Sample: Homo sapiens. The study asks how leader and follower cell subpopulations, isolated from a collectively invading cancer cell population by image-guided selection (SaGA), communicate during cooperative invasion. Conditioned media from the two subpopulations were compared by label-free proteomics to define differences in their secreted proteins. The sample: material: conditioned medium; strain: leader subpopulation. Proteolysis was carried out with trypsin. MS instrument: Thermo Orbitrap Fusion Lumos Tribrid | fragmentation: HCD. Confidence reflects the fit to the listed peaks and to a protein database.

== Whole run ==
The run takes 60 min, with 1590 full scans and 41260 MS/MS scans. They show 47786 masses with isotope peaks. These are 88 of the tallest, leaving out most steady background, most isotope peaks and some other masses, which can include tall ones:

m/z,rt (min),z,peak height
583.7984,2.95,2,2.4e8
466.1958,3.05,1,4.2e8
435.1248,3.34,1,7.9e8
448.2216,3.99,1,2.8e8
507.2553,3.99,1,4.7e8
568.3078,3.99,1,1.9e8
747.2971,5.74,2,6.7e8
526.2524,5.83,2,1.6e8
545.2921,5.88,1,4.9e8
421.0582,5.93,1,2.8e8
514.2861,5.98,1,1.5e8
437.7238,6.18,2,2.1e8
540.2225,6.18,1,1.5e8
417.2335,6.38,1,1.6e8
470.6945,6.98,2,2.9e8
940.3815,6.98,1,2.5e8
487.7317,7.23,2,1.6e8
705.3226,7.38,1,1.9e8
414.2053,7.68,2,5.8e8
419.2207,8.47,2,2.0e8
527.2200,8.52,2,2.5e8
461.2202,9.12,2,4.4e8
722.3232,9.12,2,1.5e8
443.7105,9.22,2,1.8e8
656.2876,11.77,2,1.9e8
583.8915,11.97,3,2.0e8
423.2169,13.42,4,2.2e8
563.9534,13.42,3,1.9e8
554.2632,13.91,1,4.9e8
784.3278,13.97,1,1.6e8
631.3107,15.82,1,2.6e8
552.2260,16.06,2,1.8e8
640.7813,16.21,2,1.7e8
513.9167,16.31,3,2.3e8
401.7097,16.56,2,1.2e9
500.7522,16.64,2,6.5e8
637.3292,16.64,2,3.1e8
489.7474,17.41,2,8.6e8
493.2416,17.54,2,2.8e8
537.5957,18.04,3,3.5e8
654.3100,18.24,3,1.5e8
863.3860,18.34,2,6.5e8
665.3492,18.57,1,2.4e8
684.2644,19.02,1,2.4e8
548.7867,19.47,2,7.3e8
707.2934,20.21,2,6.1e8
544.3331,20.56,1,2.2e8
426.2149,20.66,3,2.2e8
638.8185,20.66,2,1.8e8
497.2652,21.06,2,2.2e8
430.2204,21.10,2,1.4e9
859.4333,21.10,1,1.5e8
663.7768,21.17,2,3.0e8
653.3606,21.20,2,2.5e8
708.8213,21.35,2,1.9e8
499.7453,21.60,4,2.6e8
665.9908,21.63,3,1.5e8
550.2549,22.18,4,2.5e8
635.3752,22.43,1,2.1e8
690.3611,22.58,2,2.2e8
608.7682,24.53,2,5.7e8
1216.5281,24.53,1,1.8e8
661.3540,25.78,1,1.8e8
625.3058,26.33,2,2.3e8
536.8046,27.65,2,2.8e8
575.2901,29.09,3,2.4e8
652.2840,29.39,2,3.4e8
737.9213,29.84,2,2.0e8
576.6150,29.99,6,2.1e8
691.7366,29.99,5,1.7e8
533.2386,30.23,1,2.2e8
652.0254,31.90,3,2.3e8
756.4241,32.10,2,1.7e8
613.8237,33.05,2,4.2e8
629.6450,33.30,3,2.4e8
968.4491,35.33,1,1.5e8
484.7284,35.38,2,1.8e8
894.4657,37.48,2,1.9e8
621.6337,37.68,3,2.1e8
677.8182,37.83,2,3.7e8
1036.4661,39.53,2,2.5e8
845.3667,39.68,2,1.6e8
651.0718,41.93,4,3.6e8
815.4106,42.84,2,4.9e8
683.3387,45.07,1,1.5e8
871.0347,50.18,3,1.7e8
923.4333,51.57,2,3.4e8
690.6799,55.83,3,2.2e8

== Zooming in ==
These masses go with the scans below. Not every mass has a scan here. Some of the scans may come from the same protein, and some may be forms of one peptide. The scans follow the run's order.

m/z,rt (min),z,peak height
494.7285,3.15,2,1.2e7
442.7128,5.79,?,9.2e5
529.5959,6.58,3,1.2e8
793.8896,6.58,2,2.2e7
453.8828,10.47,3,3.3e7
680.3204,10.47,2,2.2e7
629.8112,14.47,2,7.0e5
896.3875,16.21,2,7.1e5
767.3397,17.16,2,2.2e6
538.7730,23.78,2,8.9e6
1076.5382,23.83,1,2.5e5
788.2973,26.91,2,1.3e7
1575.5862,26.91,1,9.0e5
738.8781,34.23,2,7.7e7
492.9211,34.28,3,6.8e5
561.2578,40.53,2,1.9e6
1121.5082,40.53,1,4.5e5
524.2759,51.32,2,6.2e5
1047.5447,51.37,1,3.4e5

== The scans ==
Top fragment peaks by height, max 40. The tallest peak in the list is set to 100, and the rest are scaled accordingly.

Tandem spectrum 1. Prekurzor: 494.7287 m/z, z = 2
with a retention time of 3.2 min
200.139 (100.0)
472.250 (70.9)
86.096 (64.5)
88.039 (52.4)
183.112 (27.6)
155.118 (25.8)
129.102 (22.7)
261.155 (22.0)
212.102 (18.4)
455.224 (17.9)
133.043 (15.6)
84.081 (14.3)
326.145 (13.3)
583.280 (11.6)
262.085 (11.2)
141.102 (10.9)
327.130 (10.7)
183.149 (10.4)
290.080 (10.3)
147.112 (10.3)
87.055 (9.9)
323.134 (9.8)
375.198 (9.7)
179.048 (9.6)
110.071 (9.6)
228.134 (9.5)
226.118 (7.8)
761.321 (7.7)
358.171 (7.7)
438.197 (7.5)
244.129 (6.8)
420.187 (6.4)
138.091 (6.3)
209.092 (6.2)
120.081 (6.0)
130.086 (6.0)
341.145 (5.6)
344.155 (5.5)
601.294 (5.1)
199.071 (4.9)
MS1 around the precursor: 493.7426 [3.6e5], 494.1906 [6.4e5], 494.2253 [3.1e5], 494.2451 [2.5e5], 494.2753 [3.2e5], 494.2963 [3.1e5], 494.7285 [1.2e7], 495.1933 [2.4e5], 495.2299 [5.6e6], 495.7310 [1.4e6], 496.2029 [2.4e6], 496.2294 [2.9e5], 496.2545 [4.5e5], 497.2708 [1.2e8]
Leading candidate: NLC[+57.0215]EPNNK, 99%
Fragment annotation: imm K-NH3 at 84.081, imm L/I at 86.096, a1 at 87.055, y1-H2O at 129.102, y1-NH3 at 130.086, imm C(cam) at 133.043, y1 at 147.112, a2 at 200.139, internal-PN at 212.102, b2 at 228.134, y2-NH3 at 244.129, y2 at 261.155, internal-C[+57.0215]E-CO at 262.085, internal-C[+57.0215]E at 290.080, internal-EPN-H2O at 323.134, internal-PNN at 326.145, internal-EPN at 341.145, y3-NH3 at 358.171, y3 at 375.198, y4-NH3 at 455.224, y4 at 472.250, y5-H2O at 583.280, y5 at 601.294, y6 at 761.321

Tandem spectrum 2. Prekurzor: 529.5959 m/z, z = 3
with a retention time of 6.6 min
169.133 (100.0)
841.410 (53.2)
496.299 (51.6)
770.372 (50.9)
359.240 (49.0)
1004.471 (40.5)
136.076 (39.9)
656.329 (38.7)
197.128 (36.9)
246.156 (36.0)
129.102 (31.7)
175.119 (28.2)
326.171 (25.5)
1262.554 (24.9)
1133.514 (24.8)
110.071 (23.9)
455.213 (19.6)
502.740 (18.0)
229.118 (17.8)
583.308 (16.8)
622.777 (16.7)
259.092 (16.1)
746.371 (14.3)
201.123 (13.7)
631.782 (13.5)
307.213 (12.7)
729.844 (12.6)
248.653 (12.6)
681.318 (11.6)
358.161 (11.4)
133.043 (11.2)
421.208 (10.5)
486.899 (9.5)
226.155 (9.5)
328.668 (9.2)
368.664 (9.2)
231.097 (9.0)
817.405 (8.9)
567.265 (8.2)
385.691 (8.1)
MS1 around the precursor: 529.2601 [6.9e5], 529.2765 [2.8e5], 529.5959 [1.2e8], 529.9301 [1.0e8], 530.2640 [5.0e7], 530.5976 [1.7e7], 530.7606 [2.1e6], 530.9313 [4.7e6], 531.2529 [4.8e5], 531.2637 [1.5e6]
Leading candidate: KPVEEYANC[+57.0215]HLAR, 99%
Fragment annotation: imm H at 110.071, imm C(cam) at 133.043, imm Y at 136.076, internal-PV-CO at 169.133, y1 at 175.119, internal-PV at 197.128, internal-VE-CO at 201.123, b2 at 226.155, internal-VE at 229.118, internal-EE-CO at 231.097, y2 at 246.156, y4++ at 248.653, internal-EE at 259.092, b3-H2O at 307.213, internal-PVE at 326.171, y5++ at 328.668, internal-VEE at 358.161, y3 at 359.240, y6++ at 385.691, y7++ at 421.208, internal-PVEE at 455.213, y12+++ at 486.899, y4 at 496.299, y8++ at 502.740, y9++ at 567.265, b5 at 583.308, y10-H2O++ at 622.777, y10++ at 631.782, y5 at 656.329, y11++ at 681.318, y12++ at 729.844, b6 at 746.371, y6 at 770.372, b7 at 817.405, y7 at 841.410, y8 at 1004.471, y9 at 1133.514, y10 at 1262.554

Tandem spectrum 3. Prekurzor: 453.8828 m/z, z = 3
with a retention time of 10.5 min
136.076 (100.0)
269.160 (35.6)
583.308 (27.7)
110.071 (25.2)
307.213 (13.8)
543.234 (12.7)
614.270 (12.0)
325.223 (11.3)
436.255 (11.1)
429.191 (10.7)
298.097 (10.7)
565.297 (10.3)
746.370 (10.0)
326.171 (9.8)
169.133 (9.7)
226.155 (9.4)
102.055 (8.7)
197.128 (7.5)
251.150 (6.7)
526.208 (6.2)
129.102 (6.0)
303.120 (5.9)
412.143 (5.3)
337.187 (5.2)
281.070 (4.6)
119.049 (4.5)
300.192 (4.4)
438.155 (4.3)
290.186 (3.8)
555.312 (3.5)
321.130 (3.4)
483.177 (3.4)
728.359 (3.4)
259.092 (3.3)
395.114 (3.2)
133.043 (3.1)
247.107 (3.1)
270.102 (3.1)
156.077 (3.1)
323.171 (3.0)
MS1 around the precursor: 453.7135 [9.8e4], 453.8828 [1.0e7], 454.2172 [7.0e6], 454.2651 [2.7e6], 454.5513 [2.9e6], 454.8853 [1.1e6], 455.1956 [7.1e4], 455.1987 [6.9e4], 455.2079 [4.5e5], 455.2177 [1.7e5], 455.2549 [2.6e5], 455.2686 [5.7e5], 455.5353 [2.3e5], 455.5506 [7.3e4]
Relative to scan 2, this peptide measures about 227.14 Da lighter. Shared peaks include that scan's b2, b5 and b6. Moved by the same mass: that scan's y4 to 269.160 (y2 here), y5 to 429.191 (y3 here), y6 to 543.234 (y4 here), y7 to 614.270 (y5 here).
Leading candidate: KPVEEYANC[+57.0215]HL, 99%
Fragment annotation: imm E at 102.055, imm H at 110.071, imm C(cam) at 133.043, imm Y at 136.076, internal-PV-CO at 169.133, internal-PV at 197.128, b2 at 226.155, y2-H2O at 251.150, internal-EE at 259.092, y2 at 269.160, internal-C[+57.0215]H-CO at 270.102, internal-C[+57.0215]H at 298.097, b3-H2O at 307.213, b3 at 325.223, internal-PVE at 326.171, internal-NC[+57.0215]H at 412.143, y3 at 429.191, b4-H2O at 436.255, internal-ANC[+57.0215]H at 483.177, y4-NH3 at 526.208, y4 at 543.234, a5 at 555.312, b5-H2O at 565.297, b5 at 583.308, y5 at 614.270, b6-H2O at 728.359, b6 at 746.370

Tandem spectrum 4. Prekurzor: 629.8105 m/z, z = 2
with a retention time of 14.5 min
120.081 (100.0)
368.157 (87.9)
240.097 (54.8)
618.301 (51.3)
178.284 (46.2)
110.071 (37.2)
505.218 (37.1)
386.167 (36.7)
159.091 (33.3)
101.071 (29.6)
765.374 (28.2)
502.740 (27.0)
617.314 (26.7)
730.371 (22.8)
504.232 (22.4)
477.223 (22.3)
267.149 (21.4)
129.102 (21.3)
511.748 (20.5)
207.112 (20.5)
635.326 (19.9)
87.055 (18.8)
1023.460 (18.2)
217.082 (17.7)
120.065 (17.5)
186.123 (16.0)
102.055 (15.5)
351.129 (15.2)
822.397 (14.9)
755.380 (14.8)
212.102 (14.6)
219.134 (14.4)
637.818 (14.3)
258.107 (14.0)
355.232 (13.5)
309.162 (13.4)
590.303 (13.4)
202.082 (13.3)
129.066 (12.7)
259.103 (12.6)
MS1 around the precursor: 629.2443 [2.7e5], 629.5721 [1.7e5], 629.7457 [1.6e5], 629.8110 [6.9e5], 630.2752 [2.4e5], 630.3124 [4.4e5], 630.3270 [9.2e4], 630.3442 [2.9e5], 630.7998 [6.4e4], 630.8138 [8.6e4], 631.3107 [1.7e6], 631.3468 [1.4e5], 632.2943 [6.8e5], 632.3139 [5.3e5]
Leading candidate: QQQHLFGSNVT, 90%
Fragment annotation: imm N at 87.055, a1 at 101.071, y1-H2O at 102.055, imm H at 110.071, y1 at 120.065, imm F at 120.081, internal-SN at 202.082, y2 at 219.134, b2-NH3 at 240.097, internal-GSN at 259.103, b5-H2O++ at 309.162, b3-NH3 at 368.157, y5 at 477.223, b4-H2O at 504.232, b4-NH3 at 505.218, b9-H2O++ at 511.748, b5-H2O at 617.314, b5-NH3 at 618.301, b5 at 635.326, b6-NH3 at 765.374, b7-NH3 at 822.397, b9-NH3 at 1023.460

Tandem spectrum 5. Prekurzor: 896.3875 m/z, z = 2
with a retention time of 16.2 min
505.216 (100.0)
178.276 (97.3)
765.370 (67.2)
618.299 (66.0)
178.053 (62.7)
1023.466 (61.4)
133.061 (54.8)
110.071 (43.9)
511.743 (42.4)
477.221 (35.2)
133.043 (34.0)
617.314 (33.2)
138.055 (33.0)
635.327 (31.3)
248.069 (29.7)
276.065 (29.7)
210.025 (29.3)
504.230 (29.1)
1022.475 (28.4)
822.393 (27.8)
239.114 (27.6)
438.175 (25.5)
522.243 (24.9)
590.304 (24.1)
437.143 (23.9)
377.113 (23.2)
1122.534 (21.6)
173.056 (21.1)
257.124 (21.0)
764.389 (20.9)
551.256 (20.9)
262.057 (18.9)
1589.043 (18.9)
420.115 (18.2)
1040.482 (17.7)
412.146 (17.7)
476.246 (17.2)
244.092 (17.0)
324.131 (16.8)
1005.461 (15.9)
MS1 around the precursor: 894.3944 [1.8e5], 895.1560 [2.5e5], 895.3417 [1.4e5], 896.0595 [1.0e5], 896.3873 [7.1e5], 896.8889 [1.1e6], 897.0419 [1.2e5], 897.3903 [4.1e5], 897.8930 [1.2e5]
Leading candidate: QQQHLFGSNVTDC[+57.0215]SGN, 90%
Fragment annotation: imm H at 110.071, imm C(cam) at 133.043, y1 at 133.061, y2-NH3 at 173.056, b2-H2O at 239.114, internal-C[+57.0215]S at 248.069, b2 at 257.124, internal-DC[+57.0215] at 276.065, internal-TDC[+57.0215] at 377.113, y4-NH3 at 420.115, y4 at 437.143, b4-H2O at 504.230, b4-NH3 at 505.216, b9-H2O++ at 511.743, b4 at 522.243, b5-H2O at 617.314, b5-NH3 at 618.299, b5 at 635.327, b6-H2O at 764.389, b6-NH3 at 765.370, b7-NH3 at 822.393, b9-H2O at 1022.475, b9-NH3 at 1023.466, b9 at 1040.482, b10-NH3 at 1122.534

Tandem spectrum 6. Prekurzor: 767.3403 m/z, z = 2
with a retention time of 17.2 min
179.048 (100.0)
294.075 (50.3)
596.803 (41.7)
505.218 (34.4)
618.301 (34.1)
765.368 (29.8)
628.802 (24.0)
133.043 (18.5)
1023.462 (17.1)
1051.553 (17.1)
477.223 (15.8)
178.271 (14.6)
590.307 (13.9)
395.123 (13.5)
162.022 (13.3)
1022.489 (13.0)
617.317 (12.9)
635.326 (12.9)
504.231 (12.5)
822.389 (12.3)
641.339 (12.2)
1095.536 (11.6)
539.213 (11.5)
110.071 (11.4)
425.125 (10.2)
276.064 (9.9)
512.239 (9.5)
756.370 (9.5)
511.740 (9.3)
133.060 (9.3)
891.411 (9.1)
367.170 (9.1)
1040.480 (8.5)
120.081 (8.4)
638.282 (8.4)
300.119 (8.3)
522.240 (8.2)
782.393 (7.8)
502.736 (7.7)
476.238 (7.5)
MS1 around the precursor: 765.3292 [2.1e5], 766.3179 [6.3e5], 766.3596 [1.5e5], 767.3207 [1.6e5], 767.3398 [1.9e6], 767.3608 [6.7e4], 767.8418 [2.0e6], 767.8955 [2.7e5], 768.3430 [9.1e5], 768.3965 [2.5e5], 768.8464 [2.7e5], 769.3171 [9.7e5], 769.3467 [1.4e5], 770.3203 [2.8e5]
Against scan 5, the neutral mass is about 258.09 Da lighter. Recurring here: that scan's b4, b5 and b9. Moved by the same mass: that scan's y4 to 179.048 (y1 here).
Leading candidate: QQQHLFGSNVTDC[+57.0215], 99%
Fragment annotation: imm H at 110.071, imm F at 120.081, imm C(cam) at 133.043, y1 at 179.048, y2-H2O at 276.064, y2 at 294.075, b3-H2O at 367.170, y3 at 395.123, b4-H2O at 504.231, b4-NH3 at 505.218, b9-H2O++ at 511.740, b9-NH3++ at 512.239, b4 at 522.240, b5-H2O at 617.317, b5-NH3 at 618.301, b5 at 635.326, b6-NH3 at 765.368, b6 at 782.393, b7-NH3 at 822.389, b9-NH3 at 1023.462, b9 at 1040.480

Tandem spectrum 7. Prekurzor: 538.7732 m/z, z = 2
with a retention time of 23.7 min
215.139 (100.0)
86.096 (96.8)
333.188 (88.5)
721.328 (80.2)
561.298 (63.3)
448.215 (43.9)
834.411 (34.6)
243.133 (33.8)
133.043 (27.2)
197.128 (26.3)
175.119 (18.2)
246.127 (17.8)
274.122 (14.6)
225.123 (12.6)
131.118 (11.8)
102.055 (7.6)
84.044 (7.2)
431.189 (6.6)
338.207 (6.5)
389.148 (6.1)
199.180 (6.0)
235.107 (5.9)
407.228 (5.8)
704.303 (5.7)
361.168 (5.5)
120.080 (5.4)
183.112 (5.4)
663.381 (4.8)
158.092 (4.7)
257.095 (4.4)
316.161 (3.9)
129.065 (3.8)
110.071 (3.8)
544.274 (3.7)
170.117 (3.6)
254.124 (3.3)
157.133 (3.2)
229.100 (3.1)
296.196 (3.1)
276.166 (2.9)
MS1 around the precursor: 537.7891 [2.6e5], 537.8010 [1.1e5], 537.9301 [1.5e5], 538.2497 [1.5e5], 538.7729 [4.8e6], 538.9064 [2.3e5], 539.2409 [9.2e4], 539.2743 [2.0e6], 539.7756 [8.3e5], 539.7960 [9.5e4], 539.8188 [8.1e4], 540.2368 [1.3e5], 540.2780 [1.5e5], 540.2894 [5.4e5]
Leading candidate: ELLC[+57.0215]LDGTR, 99%
Fragment annotation: imm E-H2O at 84.044, imm L/I at 86.096, a1 at 102.055, imm C(cam) at 133.043, y1-NH3 at 158.092, y1 at 175.119, a2 at 215.139, b2-H2O at 225.123, b2 at 243.133, internal-LC[+57.0215]-CO at 246.127, internal-LC[+57.0215] at 274.122, y2 at 276.166, y3-NH3 at 316.161, y3 at 333.188, b3-H2O at 338.207, y6++ at 361.168, internal-C[+57.0215]LD at 389.148, y4-NH3 at 431.189, y4 at 448.215, y5-NH3 at 544.274, y5 at 561.298, y6-NH3 at 704.303, y6 at 721.328, y7 at 834.411

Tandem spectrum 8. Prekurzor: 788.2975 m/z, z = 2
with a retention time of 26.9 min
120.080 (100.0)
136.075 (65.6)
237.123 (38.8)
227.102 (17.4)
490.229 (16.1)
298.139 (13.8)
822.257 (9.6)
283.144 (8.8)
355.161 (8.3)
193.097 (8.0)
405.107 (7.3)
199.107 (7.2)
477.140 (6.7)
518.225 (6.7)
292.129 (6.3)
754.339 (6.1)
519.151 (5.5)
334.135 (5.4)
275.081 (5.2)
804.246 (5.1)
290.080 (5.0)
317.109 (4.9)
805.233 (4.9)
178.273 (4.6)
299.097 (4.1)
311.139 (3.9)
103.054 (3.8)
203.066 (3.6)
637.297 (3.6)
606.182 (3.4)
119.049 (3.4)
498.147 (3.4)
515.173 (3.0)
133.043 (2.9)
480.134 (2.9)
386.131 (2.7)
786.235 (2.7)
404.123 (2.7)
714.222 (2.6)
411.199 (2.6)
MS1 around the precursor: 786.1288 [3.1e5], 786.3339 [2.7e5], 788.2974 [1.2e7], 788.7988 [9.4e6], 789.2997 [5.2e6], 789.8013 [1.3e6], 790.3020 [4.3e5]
Leading candidate: SDNC[+57.0215]EDTPEAGYFA, 90%
Fragment annotation: imm F at 120.080, imm C(cam) at 133.043, imm Y at 136.075, internal-TP at 199.107, b2 at 203.066, internal-PE at 227.102, y2 at 237.123, internal-NC[+57.0215] at 275.081, internal-YF-CO at 283.144, internal-C[+57.0215]E at 290.080, internal-AGY at 292.129, internal-PEA at 298.139, b3-H2O at 299.097, internal-YF at 311.139, b3 at 317.109, internal-PEAG at 355.161, internal-NC[+57.0215]E at 404.123, internal-C[+57.0215]ED at 405.107, b4 at 477.140, internal-PEAGY at 518.225, internal-DNC[+57.0215]E at 519.151, b5 at 606.182, y7 at 754.339, b7-H2O at 804.246, b7-NH3 at 805.233, b7 at 822.257

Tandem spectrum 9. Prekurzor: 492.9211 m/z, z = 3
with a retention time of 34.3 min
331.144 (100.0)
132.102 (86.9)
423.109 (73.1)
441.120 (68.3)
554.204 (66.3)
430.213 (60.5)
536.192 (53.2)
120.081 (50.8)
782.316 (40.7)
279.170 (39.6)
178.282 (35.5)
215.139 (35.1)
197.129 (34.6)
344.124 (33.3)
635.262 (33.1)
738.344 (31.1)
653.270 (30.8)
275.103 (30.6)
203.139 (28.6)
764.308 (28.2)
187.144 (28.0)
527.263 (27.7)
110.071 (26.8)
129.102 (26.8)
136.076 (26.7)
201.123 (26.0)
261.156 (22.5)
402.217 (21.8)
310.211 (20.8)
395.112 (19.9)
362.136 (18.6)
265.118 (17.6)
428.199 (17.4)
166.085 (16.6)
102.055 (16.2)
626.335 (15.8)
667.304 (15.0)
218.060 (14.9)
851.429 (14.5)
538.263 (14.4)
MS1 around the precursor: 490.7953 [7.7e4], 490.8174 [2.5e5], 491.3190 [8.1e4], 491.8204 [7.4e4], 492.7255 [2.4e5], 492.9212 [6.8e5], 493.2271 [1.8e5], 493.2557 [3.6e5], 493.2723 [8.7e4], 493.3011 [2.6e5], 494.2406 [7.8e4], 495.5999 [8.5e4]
Leading candidate: C[+57.0215]GLVPVLAENYNK, 99%
Fragment annotation: imm E at 102.055, y1-H2O at 129.102, imm Y at 136.076, b2 at 218.060, y2 at 261.156, internal-LVP at 310.211, b3 at 331.144, a4 at 402.217, b4 at 430.213, b5 at 527.263, y4 at 538.263, b6 at 626.335, y5 at 667.304, y6 at 738.344, y7 at 851.429

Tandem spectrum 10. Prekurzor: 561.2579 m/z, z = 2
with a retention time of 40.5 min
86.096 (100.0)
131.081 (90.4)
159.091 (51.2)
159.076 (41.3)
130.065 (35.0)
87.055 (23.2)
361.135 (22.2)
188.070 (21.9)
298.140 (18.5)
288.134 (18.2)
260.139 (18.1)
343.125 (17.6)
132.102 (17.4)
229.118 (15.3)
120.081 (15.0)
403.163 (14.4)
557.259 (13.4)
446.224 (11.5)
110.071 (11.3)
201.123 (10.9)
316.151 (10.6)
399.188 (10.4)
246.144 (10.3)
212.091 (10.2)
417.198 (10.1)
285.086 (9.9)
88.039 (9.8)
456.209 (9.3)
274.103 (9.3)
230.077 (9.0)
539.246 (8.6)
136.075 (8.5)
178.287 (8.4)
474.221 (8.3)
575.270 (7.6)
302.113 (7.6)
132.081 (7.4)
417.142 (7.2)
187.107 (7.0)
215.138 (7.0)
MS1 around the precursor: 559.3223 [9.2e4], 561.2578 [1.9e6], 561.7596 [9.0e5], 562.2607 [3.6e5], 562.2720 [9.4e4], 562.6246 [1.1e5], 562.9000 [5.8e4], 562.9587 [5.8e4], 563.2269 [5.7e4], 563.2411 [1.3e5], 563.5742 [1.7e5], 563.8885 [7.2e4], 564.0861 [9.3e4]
Leading candidate: SASDLTWDNL, 99%
Fragment annotation: imm L/I at 86.096, imm N at 87.055, imm D at 88.039, a2 at 131.081, y1 at 132.102, b2 at 159.076, imm W at 159.091, internal-LT at 215.138, y2-NH3 at 229.118, internal-DN at 230.077, y2 at 246.144, internal-TW-CO at 260.139, internal-ASD at 274.103, internal-TW at 288.134, internal-SDL-H2O at 298.140, internal-WD at 302.113, internal-SDL at 316.151, b4-H2O at 343.125, b4 at 361.135, internal-TWD at 403.163, internal-SDLT at 417.198, a5 at 446.224, b5-H2O at 456.209, b5 at 474.221, b6-H2O at 557.259, b6 at 575.270

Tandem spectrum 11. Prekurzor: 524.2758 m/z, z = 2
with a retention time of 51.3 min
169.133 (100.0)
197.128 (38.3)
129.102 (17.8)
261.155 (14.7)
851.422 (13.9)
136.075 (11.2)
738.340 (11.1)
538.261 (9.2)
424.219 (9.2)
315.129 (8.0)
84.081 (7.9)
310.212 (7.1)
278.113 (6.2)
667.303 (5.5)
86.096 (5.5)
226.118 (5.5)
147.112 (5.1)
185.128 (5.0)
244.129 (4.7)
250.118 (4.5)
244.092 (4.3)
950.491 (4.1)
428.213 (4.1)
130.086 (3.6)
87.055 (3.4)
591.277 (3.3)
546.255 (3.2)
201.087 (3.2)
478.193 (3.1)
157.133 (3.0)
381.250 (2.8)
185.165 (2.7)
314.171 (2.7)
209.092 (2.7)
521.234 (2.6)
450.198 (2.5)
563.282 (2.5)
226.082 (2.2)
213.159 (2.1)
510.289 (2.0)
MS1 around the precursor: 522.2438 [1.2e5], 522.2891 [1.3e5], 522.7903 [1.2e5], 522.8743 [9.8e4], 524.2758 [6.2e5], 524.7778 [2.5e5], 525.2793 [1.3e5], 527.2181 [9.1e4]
Against scan 9, the neutral mass is about 429.20 Da lighter. Shared peaks include that scan's y2, y4, y5, y6 and y7. Shifted by that mass: that scan's b6 to 197.128 (b2 here).
Leading candidate: PVLAENYNK, 99%
Fragment annotation: imm K-NH3 at 84.081, imm L/I at 86.096, imm N at 87.055, y1-H2O at 129.102, y1-NH3 at 130.086, imm Y at 136.075, y1 at 147.112, internal-LA-CO at 157.133, a2 at 169.133, internal-LA at 185.128, internal-VL-CO at 185.165, b2 at 197.128, internal-AE at 201.087, internal-VL at 213.159, internal-EN-H2O at 226.082, internal-EN at 244.092, y2-NH3 at 244.129, internal-NY-CO at 250.118, y2 at 261.155, internal-NY at 278.113, b3 at 310.212, internal-LAE at 314.171, internal-AEN at 315.129, b4 at 381.250, y3 at 424.219, internal-LAEN at 428.213, internal-AENY at 478.193, b5 at 510.289, y4-NH3 at 521.234, y4 at 538.261, y5 at 667.303, y6 at 738.340, y7 at 851.422, y8 at 950.491

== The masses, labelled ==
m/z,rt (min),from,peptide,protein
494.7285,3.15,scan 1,NLC[+57.0215]EPNNK,TF
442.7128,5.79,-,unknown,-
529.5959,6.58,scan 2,KPVEEYANC[+57.0215]HLAR,TF
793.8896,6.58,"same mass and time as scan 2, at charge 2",KPVEEYANC[+57.0215]HLAR,TF
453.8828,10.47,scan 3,KPVEEYANC[+57.0215]HL,TF
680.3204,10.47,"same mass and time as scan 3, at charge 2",KPVEEYANC[+57.0215]HL,TF
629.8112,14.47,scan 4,QQQHLFGSNVT,TF
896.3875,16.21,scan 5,QQQHLFGSNVTDC[+57.0215]SGN,TF
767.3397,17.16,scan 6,QQQHLFGSNVTDC[+57.0215],TF
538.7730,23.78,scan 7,ELLC[+57.0215]LDGTR,TF
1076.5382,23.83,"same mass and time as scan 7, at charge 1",ELLC[+57.0215]LDGTR,TF
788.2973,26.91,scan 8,SDNC[+57.0215]EDTPEAGYFA,TF
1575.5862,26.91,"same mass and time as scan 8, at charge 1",SDNC[+57.0215]EDTPEAGYFA,TF
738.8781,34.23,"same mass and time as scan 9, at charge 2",C[+57.0215]GLVPVLAENYNK,TF
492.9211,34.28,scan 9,C[+57.0215]GLVPVLAENYNK,TF
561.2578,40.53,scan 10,SASDLTWDNL,TF
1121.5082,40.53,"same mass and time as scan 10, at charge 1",SASDLTWDNL,TF
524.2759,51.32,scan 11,PVLAENYNK,TF
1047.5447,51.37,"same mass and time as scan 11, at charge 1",PVLAENYNK,TF

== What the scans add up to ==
- Scans 1, 2, 3, 4, 5, 6, 7, 8, 9, 10 and 11: 11 peptides of Serotransferrin (TF, P02787). These scans cover residues 421-447, 454-463, 523-530, 579-600 and 622-637 of its 698 residues.